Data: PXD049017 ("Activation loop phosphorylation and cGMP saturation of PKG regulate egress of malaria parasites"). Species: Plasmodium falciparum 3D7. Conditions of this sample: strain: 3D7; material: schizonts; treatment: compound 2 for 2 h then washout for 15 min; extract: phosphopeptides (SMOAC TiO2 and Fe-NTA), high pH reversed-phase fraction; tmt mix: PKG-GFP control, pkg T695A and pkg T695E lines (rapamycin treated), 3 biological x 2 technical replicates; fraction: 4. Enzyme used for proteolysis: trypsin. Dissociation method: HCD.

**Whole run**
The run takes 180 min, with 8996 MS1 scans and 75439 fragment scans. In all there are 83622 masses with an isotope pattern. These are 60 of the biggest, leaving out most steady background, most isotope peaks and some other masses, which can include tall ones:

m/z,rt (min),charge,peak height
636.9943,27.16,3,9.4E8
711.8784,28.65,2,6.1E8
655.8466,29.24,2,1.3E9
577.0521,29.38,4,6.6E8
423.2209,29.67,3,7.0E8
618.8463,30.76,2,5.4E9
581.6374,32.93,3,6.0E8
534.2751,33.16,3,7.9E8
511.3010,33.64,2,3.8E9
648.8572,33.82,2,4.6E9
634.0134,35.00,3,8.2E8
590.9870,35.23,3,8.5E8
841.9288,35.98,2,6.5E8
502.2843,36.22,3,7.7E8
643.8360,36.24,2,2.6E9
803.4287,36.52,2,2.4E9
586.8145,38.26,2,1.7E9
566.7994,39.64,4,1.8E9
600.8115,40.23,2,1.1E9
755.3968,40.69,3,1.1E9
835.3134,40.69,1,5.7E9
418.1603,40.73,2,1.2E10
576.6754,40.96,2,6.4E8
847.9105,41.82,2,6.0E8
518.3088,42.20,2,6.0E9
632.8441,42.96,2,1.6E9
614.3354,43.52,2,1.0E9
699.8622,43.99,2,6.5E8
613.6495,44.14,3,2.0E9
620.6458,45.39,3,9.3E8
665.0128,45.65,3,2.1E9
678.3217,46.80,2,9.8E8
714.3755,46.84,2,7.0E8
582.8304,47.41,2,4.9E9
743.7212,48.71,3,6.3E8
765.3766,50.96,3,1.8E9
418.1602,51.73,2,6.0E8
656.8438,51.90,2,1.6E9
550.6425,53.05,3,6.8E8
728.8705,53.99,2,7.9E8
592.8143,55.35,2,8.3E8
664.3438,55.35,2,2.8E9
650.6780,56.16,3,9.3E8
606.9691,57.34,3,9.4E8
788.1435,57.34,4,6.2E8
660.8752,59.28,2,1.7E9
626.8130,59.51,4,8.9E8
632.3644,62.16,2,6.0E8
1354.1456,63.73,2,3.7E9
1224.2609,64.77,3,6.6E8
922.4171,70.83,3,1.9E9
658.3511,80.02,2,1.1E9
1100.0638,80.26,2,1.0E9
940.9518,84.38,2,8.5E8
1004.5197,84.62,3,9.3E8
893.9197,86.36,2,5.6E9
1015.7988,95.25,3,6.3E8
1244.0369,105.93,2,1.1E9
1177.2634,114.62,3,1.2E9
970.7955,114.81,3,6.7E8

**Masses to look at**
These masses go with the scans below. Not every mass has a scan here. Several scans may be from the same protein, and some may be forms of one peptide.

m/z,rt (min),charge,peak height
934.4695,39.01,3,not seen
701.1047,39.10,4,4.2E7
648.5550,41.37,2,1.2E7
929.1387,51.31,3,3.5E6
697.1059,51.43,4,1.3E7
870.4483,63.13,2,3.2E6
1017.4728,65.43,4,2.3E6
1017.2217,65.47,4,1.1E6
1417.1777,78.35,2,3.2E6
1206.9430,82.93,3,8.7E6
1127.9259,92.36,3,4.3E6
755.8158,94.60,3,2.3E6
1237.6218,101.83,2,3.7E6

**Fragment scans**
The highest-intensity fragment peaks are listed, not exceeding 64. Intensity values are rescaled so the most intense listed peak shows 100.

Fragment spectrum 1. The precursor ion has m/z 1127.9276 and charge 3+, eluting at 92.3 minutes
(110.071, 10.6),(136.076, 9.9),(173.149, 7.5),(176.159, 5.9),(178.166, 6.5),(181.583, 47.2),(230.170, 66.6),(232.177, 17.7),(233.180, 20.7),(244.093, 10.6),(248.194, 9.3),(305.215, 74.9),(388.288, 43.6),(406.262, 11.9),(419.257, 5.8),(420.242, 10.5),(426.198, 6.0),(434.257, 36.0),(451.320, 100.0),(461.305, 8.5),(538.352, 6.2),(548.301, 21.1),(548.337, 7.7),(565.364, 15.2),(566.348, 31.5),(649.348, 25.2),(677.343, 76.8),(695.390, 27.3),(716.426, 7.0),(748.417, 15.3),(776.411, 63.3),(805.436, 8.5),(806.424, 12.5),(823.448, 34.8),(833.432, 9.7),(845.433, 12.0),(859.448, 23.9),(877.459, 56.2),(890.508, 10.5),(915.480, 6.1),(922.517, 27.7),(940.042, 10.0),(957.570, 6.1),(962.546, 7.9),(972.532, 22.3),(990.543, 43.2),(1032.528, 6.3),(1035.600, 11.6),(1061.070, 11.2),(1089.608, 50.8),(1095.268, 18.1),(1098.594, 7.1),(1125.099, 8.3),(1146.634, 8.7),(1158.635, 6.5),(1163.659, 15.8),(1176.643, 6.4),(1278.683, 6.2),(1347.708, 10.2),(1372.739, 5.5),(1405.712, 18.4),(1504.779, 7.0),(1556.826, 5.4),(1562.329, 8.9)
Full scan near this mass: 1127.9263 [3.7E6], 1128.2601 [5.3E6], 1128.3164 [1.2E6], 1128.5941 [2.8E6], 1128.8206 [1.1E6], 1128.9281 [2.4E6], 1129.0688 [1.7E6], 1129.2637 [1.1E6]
Interpretation: (tmtpro)-ENEVTLVSNDVK(tmtpro)S(ph)DQLVQEDK(tmtpro)
Confidence: 99%
From: Uncharacterized protein (PF3D7_1467600, A0A144A2Q6)
Identified fragments:
* 244.093 = NE internal
* 305.215 = tag ion
* 406.262 = a1
* 434.257 = b1
* 451.320 = y1
* 548.301 = b2
* 548.337 = y2-H2O
* 566.348 = y2
* 649.348 = a3
* 677.343 = b3
* 695.390 = y3
* 748.417 = a4
* 776.411 = b4
* 805.436 = y4-H2O
* 806.424 = y4-NH3
* 823.448 = y4
* 859.448 = b5-H2O
* 877.459 = b5
* 890.508 = y10-H3PO4++
* 922.517 = y5
* 940.042 = y11-H3PO4++
* 962.546 = a6
* 972.532 = b6-H2O
* 990.543 = b6
* 1035.600 = y6
* 1061.070 = b14-H3PO4++
* 1089.608 = b7
* 1095.268 = precursor-H3PO4+++
* 1125.099 = b15-H3PO4++
* 1146.634 = y7-NH3
* 1158.635 = b8-H2O
* 1163.659 = y7
* 1176.643 = b8
* 1278.683 = y8
* 1347.708 = y9-H3PO4
* 1405.712 = b10
* 1504.779 = b11

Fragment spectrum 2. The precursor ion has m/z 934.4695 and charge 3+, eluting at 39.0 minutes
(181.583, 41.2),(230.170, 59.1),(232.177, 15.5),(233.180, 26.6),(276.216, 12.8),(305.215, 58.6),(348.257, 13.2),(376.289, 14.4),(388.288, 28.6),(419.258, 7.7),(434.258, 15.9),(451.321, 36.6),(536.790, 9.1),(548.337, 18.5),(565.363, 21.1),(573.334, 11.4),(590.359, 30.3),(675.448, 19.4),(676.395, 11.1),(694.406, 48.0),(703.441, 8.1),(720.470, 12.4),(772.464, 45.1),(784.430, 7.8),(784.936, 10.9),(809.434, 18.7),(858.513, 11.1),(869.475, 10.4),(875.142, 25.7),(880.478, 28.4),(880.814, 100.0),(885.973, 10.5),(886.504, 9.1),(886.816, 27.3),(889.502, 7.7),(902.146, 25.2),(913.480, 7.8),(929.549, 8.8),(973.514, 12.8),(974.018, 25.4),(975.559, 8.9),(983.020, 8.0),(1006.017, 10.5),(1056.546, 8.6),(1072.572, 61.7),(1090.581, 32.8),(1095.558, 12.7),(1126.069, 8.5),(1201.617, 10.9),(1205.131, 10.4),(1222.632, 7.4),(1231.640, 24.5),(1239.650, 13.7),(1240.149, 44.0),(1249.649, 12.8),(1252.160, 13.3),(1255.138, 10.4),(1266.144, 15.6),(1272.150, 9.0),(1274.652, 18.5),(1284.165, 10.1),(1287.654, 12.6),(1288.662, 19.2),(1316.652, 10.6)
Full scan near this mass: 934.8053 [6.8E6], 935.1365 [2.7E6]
Interpretation: (tmtpro)-ERIS(ph)NADENM(ox)K(tmtpro)DENK(tmtpro)
Confidence: 99%
From: Uncharacterized protein (PF3D7_1467600, A0A144A2Q6)
Identified fragments:
* 305.215 = tag ion
* 434.258 = b1
* 451.321 = y1
* 536.790 = b7-H3PO4++
* 548.337 = y2-NH3
* 565.363 = y2
* 573.334 = b2-NH3
* 590.359 = b2
* 675.448 = a3
* 676.395 = y3-H2O
* 694.406 = y3
* 703.441 = b3
* 772.464 = b4-H3PO4
* 809.434 = y4
* 886.504 = b5-H3PO4
* 1072.572 = b7-H3PO4
* 1201.617 = b8-H3PO4

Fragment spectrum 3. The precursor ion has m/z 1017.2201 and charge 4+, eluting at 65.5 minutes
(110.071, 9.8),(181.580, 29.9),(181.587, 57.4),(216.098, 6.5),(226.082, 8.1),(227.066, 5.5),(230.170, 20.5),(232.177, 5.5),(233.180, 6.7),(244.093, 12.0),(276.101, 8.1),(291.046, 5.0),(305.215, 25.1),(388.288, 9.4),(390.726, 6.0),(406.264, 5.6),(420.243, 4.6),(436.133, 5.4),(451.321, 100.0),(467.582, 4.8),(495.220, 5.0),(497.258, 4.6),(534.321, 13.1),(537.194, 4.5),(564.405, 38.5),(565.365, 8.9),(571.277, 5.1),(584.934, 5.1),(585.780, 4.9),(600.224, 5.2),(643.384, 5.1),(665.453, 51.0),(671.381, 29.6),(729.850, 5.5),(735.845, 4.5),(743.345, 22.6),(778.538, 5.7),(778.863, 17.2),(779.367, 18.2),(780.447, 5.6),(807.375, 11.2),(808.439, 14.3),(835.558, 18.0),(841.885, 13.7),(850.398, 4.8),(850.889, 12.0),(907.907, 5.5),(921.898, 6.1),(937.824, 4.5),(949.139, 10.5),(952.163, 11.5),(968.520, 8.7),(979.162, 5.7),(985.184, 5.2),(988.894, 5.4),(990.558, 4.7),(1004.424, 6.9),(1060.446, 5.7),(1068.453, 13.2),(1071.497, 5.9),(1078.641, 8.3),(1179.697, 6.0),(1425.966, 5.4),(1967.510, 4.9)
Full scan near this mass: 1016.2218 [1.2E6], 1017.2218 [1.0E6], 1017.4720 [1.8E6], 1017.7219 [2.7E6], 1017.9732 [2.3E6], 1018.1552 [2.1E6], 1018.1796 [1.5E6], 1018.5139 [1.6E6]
Interpretation: (tmtpro)-TQHHNSC(cam)TTNAGSC(cam)M(ox)QIQDVS(ph)ETNEGLTLK(tmtpro)
Confidence: 90%
Next best: (tmtpro)-TQHHNSC(cam)TTNAGSC(cam)M(ox)QIQDVSET(ph)NEGLTLK(tmtpro) - 5%
The peaks do not settle the modification site.
From: Uncharacterized protein (PF3D7_1216400, Q8I5P3)
Identified fragments, taking the likeliest candidate:
* 110.071 = immonium H
* 216.098 = TN internal
* 244.093 = QD internal
* 276.101 = M(ox)Q internal
* 305.215 = tag ion
* 406.264 = b1
* 436.133 = C(cam)M(ox)Q internal
* 451.321 = y1
* 534.321 = b2
* 564.405 = y2
* 643.384 = a3
* 665.453 = y3
* 671.381 = b3
* 729.850 = y10-NH3++
* 743.345 = b10++
* 778.538 = y4
* 778.863 = b11++
* 779.367 = b11++ M+1
* 780.447 = a4
* 807.375 = b12++
* 808.439 = b4
* 835.558 = y5
* 841.885 = b13-H2O++
* 850.889 = b13++
* 921.898 = b14-H2O++
* 1004.424 = b15++
* 1068.453 = b16++
* 1078.641 = y7
* 1179.697 = y8

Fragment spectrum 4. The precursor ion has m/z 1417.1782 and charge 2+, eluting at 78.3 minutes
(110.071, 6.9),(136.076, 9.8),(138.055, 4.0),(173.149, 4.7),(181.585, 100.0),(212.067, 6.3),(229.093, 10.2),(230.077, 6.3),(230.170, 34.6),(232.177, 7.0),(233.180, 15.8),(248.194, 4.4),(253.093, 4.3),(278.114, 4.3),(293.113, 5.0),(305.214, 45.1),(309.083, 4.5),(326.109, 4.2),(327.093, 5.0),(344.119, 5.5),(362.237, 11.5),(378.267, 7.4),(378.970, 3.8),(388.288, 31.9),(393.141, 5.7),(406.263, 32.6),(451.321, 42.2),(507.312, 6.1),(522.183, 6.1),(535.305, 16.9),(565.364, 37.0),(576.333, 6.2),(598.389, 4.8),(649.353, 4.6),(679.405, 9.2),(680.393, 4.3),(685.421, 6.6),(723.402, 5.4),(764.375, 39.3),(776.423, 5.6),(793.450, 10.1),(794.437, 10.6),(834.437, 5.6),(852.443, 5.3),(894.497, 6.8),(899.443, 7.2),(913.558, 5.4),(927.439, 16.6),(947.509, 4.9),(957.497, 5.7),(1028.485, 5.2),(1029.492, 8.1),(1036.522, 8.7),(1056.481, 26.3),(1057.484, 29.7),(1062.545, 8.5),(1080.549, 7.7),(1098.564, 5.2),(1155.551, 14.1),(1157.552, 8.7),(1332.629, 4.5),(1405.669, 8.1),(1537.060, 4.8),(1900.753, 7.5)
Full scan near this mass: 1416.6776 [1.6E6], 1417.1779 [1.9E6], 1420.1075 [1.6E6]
Interpretation: (tmtpro)-TENDYEVVNYDEYTNNNK(tmtpro) selected as M+1
Confidence: 98%
From: Uncharacterized protein (PF3D7_1216400, Q8I5P3)
Identified fragments:
* 136.076 = immonium Y
* 305.214 = tag ion
* 378.267 = a1
* 393.141 = NDY internal
* 406.263 = b1
* 451.321 = y1
* 507.312 = a2
* 522.183 = ENDY internal
* 535.305 = b2
* 565.364 = y2
* 649.353 = b3
* 679.405 = y3
* 764.375 = b4
* 776.423 = y4-NH3
* 793.450 = y4
* 894.497 = y5
* 899.443 = a5
* 927.439 = b5
* 1028.485 = a6
* 1029.492 = a6 M+1
* 1056.481 = b6
* 1057.484 = b6 M+1
* 1155.551 = b7

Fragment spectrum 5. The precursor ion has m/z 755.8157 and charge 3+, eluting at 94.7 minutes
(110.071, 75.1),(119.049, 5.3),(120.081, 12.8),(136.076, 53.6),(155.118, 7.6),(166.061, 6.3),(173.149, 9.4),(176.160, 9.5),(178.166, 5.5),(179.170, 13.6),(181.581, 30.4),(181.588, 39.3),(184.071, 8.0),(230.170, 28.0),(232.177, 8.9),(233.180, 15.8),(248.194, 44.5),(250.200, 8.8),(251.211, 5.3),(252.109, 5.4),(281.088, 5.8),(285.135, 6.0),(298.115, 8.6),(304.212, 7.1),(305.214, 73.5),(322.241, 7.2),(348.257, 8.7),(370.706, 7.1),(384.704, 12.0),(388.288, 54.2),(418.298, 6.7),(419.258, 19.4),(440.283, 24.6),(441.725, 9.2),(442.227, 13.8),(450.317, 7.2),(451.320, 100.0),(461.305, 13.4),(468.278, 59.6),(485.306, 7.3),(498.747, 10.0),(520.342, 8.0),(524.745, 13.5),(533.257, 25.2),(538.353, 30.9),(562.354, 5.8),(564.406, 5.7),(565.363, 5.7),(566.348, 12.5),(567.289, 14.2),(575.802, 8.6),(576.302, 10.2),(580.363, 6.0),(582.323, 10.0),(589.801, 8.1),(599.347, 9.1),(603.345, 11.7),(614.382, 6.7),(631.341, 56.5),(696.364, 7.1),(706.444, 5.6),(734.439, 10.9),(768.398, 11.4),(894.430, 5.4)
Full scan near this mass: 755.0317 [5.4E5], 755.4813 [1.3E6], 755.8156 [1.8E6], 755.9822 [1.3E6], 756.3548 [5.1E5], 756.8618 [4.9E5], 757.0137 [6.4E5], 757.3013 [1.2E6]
Interpretation: unidentified

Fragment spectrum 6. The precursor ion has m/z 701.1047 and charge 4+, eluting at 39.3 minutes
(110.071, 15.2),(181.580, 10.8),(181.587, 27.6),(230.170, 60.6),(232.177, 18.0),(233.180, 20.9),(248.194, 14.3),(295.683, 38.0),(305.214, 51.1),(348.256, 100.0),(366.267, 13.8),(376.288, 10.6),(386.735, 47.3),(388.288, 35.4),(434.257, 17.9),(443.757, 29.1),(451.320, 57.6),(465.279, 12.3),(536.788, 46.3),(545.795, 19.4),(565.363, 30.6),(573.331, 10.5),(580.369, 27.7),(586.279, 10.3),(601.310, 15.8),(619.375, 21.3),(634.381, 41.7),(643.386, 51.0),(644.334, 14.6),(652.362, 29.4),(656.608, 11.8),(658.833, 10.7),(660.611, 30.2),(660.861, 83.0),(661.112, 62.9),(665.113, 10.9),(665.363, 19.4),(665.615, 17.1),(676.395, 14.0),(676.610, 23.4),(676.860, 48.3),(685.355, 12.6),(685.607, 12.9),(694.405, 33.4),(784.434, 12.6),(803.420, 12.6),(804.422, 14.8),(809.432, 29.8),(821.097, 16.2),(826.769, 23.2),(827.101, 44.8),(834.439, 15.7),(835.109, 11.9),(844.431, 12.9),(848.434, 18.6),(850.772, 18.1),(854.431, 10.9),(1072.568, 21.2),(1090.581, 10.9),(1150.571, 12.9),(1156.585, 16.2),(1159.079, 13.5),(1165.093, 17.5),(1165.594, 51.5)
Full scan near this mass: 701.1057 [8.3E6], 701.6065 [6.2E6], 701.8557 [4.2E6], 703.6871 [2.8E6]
The same neutral mass as scan 2, at another charge and at about the same time. Recurring here: scan 2's b1, y1, y2, y3 and y4.
Interpretation: (tmtpro)-ERIS(ph)NADENM(ox)K(tmtpro)DENK(tmtpro)
Confidence: 99%
From: Uncharacterized protein (PF3D7_1467600, A0A144A2Q6)
Identified fragments:
* 295.683 = b2++
* 305.214 = tag ion
* 386.735 = b4-H3PO4++
* 434.257 = b1
* 443.757 = b5-H3PO4++
* 451.320 = y1
* 536.788 = b7-H3PO4++
* 565.363 = y2
* 573.331 = b2-NH3
* 601.310 = b8-H3PO4++
* 676.395 = y3-H2O
* 676.610 = precursor-H3PO4++++
* 676.860 = precursor-H3PO4++++ M+1
* 694.405 = y3
* 809.432 = y4
* 1072.568 = b7-H3PO4

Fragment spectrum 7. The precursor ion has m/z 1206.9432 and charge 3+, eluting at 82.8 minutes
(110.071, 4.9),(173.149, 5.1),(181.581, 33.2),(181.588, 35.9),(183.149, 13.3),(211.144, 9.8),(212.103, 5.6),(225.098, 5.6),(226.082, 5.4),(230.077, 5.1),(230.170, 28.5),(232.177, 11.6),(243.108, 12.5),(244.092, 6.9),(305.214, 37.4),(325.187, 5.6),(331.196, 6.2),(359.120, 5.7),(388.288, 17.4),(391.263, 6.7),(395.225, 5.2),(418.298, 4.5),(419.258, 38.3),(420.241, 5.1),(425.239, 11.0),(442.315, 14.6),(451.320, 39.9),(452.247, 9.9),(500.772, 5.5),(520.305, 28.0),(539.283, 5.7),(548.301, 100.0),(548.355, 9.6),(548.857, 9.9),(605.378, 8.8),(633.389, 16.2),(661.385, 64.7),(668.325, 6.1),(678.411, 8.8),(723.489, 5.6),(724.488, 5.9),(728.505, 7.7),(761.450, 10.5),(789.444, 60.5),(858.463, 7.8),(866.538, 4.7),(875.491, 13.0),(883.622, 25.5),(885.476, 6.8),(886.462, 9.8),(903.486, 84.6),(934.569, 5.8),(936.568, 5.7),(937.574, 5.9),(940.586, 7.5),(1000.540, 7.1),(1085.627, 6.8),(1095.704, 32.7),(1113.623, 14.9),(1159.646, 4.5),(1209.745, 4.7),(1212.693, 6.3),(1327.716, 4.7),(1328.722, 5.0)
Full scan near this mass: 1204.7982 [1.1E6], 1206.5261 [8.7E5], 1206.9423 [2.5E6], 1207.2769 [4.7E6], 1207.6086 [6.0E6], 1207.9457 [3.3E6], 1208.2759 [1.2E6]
Interpretation: (tmtpro)-NEIQNPLVDNEAADS(ph)TADQNPDK(tmtpro)K(tmtpro)
Confidence: 75%
Next best: (tmtpro)-NEIQNPLVDNEAADST(ph)ADQNPDK(tmtpro)K(tmtpro) - 25%
The peaks do not settle the modification site.
From: Uncharacterized protein (PF3D7_1467600, A0A144A2Q6)
Identified fragments, taking the likeliest candidate:
* 183.149 = PL-CO internal
* 211.144 = PL internal
* 212.103 = NP internal
* 226.082 = NE-H2O internal
* 230.077 = DN internal
* 243.108 = QN internal
* 244.092 = NE internal
* 305.214 = tag ion
* 325.187 = NPL internal
* 359.120 = DNE internal
* 391.263 = a1
* 419.258 = b1
* 425.239 = PLVD internal
* 442.315 = y2++
* 451.320 = y1
* 520.305 = a2
* 539.283 = PLVDN internal
* 548.301 = b2
* 548.355 = y4++
* 548.857 = y4++ M+1
* 605.378 = y5++
* 633.389 = a3
* 661.385 = b3
* 668.325 = PLVDNE internal
* 761.450 = a4
* 789.444 = b4
* 875.491 = a5
* 883.622 = y2
* 885.476 = b5-H2O
* 886.462 = b5-NH3
* 903.486 = b5
* 1000.540 = b6
* 1085.627 = a7
* 1095.704 = y4
* 1113.623 = b7
* 1209.745 = y5
* 1212.693 = b8
* 1327.716 = b9
* 1328.722 = b9 M+1

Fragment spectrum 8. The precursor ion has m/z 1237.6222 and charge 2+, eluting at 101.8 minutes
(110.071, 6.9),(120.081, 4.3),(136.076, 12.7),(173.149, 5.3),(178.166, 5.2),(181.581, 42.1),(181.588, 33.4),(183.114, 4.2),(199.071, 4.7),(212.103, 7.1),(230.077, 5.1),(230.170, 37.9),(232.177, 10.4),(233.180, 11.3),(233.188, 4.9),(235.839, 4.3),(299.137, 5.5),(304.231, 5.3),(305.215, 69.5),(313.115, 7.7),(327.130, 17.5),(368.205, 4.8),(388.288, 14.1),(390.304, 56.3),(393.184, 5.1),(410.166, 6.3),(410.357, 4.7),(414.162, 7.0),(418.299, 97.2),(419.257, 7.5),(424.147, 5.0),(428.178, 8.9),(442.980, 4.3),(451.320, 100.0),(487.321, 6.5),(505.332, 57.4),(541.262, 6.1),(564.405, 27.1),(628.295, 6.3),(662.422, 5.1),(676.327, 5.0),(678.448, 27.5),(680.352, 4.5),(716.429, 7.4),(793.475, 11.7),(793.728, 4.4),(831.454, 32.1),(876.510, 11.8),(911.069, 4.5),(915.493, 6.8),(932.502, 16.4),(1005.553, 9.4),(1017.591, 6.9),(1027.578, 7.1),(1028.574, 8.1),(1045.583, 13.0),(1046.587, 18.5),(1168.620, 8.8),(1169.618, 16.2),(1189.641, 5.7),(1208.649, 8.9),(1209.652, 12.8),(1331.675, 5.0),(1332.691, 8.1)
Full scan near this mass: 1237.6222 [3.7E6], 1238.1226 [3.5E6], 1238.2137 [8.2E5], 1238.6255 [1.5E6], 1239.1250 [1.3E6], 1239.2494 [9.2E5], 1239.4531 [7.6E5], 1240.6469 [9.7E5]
Interpretation: (tmtpro)-ISPNDTLYYET(ph)DNIK(tmtpro)
Confidence: 99%
From: Uncharacterized protein (PF3D7_1467600, A0A144A2Q6)
Identified fragments:
* 136.076 = immonium Y
* 212.103 = PN internal
* 230.077 = ND internal
* 299.137 = SPN internal
* 305.215 = tag ion
* 327.130 = PND internal
* 390.304 = a1
* 414.162 = SPND internal
* 418.299 = b1
* 428.178 = PNDT internal
* 451.320 = y1
* 487.321 = b2-H2O
* 505.332 = b2
* 541.262 = PNDTL internal
* 564.405 = y2
* 678.448 = y3
* 716.429 = b4
* 793.475 = y4
* 831.454 = b5
* 876.510 = y5-H3PO4
* 932.502 = b6
* 1005.553 = y6-H3PO4
* 1017.591 = a7
* 1027.578 = b7-H2O
* 1028.574 = b7-H2O M+1
* 1045.583 = b7
* 1168.620 = y7-H3PO4
* 1208.649 = b8
* 1209.652 = b8 M+1
* 1331.675 = y8-H3PO4

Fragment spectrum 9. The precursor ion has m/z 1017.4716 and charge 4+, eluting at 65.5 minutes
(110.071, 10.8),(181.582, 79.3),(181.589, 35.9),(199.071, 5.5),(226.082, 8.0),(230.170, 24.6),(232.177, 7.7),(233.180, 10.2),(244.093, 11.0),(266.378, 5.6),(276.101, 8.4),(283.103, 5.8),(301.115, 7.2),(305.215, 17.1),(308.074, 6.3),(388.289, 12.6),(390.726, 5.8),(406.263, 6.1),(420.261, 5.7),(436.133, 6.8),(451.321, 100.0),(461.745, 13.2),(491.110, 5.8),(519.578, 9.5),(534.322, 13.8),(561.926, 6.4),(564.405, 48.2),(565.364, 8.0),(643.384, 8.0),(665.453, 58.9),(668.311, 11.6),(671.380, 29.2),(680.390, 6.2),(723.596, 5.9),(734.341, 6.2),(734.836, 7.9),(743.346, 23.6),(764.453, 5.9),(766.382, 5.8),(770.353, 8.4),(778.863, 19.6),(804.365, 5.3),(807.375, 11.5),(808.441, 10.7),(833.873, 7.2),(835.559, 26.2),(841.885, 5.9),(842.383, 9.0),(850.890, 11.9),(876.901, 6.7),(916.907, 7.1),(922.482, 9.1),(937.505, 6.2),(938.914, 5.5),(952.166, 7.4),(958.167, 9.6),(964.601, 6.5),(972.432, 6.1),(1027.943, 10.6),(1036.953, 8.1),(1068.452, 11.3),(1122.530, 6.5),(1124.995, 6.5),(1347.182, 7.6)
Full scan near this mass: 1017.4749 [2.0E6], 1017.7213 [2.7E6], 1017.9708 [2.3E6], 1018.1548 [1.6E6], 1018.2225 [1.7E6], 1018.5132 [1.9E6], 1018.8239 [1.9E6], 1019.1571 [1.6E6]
Interpretation: (tmtpro)-TQHHNSC(cam)TTNAGSC(cam)M(ox)QIQDVS(ph)ETNEGLTLK(tmtpro) selected as M+1
Confidence: 65%
Next best: (tmtpro)-TQHHNSC(cam)TTNAGSC(cam)M(ox)QIQDVSET(ph)NEGLTLK(tmtpro) selected as M+1 - 25%
The peaks do not settle the modification site.
From: Uncharacterized protein (PF3D7_1216400, Q8I5P3)
Identified fragments, taking the likeliest candidate:
* 110.071 = immonium H
* 244.093 = QD internal
* 276.101 = M(ox)Q internal
* 283.103 = NEG-H2O internal
* 301.115 = NEG internal
* 305.215 = tag ion
* 308.074 = C(cam)M(ox) internal
* 406.263 = b1
* 436.133 = C(cam)M(ox)Q internal
* 451.321 = y1
* 461.745 = b5++
* 519.578 = b11+++
* 534.322 = b2
* 564.405 = y2
* 643.384 = a3
* 665.453 = y3
* 671.380 = b3
* 734.341 = b10-H2O++
* 734.836 = b10-NH3++
* 743.346 = b10++
* 770.353 = b11-NH3++
* 778.863 = b11++
* 807.375 = b12++
* 808.441 = b4
* 835.559 = y5
* 841.885 = b13-H2O++
* 842.383 = b13-NH3++
* 850.890 = b13++
* 922.482 = b5
* 964.601 = y6
* 1068.452 = b16++
* 1124.995 = b17++

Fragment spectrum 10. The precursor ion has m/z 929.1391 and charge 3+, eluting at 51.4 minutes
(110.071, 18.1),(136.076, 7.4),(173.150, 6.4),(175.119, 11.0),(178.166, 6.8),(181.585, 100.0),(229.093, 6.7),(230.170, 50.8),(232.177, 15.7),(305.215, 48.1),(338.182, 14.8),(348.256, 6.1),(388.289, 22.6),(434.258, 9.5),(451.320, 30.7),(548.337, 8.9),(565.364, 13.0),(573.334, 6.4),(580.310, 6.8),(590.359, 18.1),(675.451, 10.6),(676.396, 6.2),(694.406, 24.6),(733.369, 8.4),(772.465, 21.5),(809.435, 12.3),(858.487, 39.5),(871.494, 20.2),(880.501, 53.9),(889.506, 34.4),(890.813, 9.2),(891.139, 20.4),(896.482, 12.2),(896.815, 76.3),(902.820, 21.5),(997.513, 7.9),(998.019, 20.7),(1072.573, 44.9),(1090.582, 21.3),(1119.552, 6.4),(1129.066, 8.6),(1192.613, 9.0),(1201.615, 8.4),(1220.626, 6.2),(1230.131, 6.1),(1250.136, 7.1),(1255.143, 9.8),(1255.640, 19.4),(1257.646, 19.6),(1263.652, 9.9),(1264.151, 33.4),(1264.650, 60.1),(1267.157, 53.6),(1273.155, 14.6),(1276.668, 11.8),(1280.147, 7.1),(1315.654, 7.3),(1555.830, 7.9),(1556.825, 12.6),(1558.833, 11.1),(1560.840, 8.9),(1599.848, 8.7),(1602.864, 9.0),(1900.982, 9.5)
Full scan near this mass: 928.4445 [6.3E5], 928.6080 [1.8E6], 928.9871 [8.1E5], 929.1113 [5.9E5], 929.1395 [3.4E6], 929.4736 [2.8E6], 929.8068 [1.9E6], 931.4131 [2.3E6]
Against scan 2, the neutral mass is about 15.99 Da lighter. The peaks in common include that scan's b1, b2, y1, y2, y3 and y4.
Interpretation: (tmtpro)-ERIS(ph)NADENMK(tmtpro)DENK(tmtpro)
Confidence: 99%
From: Uncharacterized protein (PF3D7_1467600, A0A144A2Q6)
Identified fragments:
* 305.215 = tag ion
* 434.258 = b1
* 451.320 = y1
* 548.337 = y2-NH3
* 565.364 = y2
* 573.334 = b2-NH3
* 590.359 = b2
* 675.451 = a3
* 676.396 = y3-H2O
* 694.406 = y3
* 772.465 = b4-H3PO4
* 809.435 = y4
* 896.482 = precursor-H3PO4+++
* 997.513 = b12-H3PO4++
* 1072.573 = b7-H3PO4
* 1201.615 = b8-H3PO4
* 1315.654 = b9-H3PO4

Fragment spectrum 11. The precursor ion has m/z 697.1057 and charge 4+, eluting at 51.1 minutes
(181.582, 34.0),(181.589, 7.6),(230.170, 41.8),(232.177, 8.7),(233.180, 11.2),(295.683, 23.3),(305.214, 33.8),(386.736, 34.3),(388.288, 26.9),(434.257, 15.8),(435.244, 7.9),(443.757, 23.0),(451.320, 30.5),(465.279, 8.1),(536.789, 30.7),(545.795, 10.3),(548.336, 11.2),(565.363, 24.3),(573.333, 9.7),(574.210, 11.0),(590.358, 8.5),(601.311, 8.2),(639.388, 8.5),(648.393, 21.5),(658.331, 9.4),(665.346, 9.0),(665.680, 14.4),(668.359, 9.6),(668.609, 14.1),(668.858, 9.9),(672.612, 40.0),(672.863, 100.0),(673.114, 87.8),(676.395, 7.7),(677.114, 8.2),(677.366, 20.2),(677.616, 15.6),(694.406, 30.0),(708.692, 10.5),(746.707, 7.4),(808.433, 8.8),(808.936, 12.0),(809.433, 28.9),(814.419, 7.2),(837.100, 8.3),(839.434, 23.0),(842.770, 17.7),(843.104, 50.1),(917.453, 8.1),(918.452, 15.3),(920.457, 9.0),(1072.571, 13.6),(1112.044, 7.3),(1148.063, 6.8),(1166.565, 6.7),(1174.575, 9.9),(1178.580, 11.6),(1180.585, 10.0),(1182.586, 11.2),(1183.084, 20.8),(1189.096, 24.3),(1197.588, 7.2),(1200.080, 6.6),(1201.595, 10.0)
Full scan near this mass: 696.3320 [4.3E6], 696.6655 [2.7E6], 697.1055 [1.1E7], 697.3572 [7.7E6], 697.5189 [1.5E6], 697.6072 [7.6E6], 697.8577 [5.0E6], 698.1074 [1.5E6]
Same neutral mass as scan 10, in a different charge state and at about the same time. Shared peaks include scan 10's b1, b2, y1, y2, y3 and y4.
Interpretation: (tmtpro)-ERIS(ph)NADENMK(tmtpro)DENK(tmtpro)
Confidence: 99%
From: Uncharacterized protein (PF3D7_1467600, A0A144A2Q6)
Identified fragments:
* 295.683 = b2++
* 305.214 = tag ion
* 386.736 = b4-H3PO4++
* 434.257 = b1
* 443.757 = b5-H3PO4++
* 451.320 = y1
* 536.789 = b7-H3PO4++
* 548.336 = y2-NH3
* 565.363 = y2
* 573.333 = b2-NH3
* 590.358 = b2
* 601.311 = y10+++
* 658.331 = b9-H3PO4++
* 672.612 = precursor-H3PO4++++
* 672.863 = precursor-H3PO4++++ M+1
* 673.114 = precursor-H3PO4++++ M+2
* 676.395 = y3-H2O
* 694.406 = y3
* 808.433 = y8++
* 808.936 = y8++ M+1
* 809.433 = y4
* 1072.571 = b7-H3PO4

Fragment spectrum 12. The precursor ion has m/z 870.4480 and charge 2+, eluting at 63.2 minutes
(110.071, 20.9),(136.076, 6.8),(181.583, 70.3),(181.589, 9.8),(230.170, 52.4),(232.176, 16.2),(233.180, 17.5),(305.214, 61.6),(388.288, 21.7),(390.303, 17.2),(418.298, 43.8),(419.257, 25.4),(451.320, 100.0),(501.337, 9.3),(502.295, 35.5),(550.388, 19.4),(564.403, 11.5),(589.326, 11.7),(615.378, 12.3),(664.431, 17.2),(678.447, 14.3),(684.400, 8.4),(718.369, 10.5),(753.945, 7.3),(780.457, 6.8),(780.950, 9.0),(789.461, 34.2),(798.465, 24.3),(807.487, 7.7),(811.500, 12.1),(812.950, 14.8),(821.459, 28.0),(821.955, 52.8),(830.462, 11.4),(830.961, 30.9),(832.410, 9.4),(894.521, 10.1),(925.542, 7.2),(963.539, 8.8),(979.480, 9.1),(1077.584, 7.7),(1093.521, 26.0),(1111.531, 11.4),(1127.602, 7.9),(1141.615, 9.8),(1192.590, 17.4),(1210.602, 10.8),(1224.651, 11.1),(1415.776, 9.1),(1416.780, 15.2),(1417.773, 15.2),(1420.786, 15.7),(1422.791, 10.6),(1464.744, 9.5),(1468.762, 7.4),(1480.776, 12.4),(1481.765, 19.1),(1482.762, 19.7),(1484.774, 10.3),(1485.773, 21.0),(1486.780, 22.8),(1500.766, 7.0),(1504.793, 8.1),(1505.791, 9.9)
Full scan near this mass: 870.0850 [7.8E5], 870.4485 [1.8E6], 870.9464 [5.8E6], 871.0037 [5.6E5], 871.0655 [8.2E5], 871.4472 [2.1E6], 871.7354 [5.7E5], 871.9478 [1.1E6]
Interpretation: (tmtpro)-LM(ox)NS(ph)SENLK(tmtpro)
Confidence: 95%
From: Uncharacterized protein (PF3D7_1344900, A0A5K1K8J8)
Identified fragments:
* 305.214 = tag ion
* 390.303 = a1
* 418.298 = b1
* 451.320 = y1
* 501.337 = b2-CH4SO
* 564.403 = y2
* 615.378 = b3-CH4SO
* 678.447 = y3
* 807.487 = y4
* 821.459 = precursor-H3PO4++
* 821.955 = precursor-H3PO4++ M+1
* 894.521 = y5
* 963.539 = y6-H3PO4
* 1077.584 = y7-H3PO4

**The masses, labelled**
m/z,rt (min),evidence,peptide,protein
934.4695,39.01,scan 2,(tmtpro)-ERIS(ph)NADENM(ox)K(tmtpro)DENK(tmtpro),Uncharacterized protein (A0A144A2Q6)
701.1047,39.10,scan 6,(tmtpro)-ERIS(ph)NADENM(ox)K(tmtpro)DENK(tmtpro),Uncharacterized protein (A0A144A2Q6)
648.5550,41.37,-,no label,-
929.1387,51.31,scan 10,(tmtpro)-ERIS(ph)NADENMK(tmtpro)DENK(tmtpro),Uncharacterized protein (A0A144A2Q6)
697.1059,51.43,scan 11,(tmtpro)-ERIS(ph)NADENMK(tmtpro)DENK(tmtpro),Uncharacterized protein (A0A144A2Q6)
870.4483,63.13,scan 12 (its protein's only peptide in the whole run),(tmtpro)-LM(ox)NS(ph)SENLK(tmtpro),Uncharacterized protein (A0A5K1K8J8) (rests on one peptide)
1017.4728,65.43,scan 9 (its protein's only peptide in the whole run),(tmtpro)-TQHHNSC(cam)TTNAGSC(cam)M(ox)QIQDVS(ph)ETNEGLTLK(tmtpro) selected as M+1 (site uncertain),Uncharacterized protein (Q8I5P3) (rests on one peptide)
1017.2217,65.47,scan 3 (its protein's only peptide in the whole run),(tmtpro)-TQHHNSC(cam)TTNAGSC(cam)M(ox)QIQDVS(ph)ETNEGLTLK(tmtpro) (site uncertain),Uncharacterized protein (Q8I5P3) (rests on one peptide)
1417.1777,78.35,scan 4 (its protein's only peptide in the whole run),(tmtpro)-TENDYEVVNYDEYTNNNK(tmtpro) selected as M+1,Uncharacterized protein (Q8I5P3) (rests on one peptide)
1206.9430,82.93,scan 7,(tmtpro)-NEIQNPLVDNEAADS(ph)TADQNPDK(tmtpro)K(tmtpro) (site uncertain),Uncharacterized protein (A0A144A2Q6)
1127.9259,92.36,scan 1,(tmtpro)-ENEVTLVSNDVK(tmtpro)S(ph)DQLVQEDK(tmtpro),Uncharacterized protein (A0A144A2Q6)
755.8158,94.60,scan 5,no label,-
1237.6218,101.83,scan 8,(tmtpro)-ISPNDTLYYET(ph)DNIK(tmtpro),Uncharacterized protein (A0A144A2Q6)

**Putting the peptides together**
- Scans 1, 2, 6, 7, 8, 10 and 11: 4 peptides of Uncharacterized protein (PF3D7_1467600, A0A144A2Q6). These scans cover residues 978-992, 1014-1058 and 1845-1859 of its 2104 residues.
- Scans 3, 4 and 9: 2 peptides of Uncharacterized protein (PF3D7_1216400, Q8I5P3). These scans cover residues 65-82 and 348-377 of its 921 residues.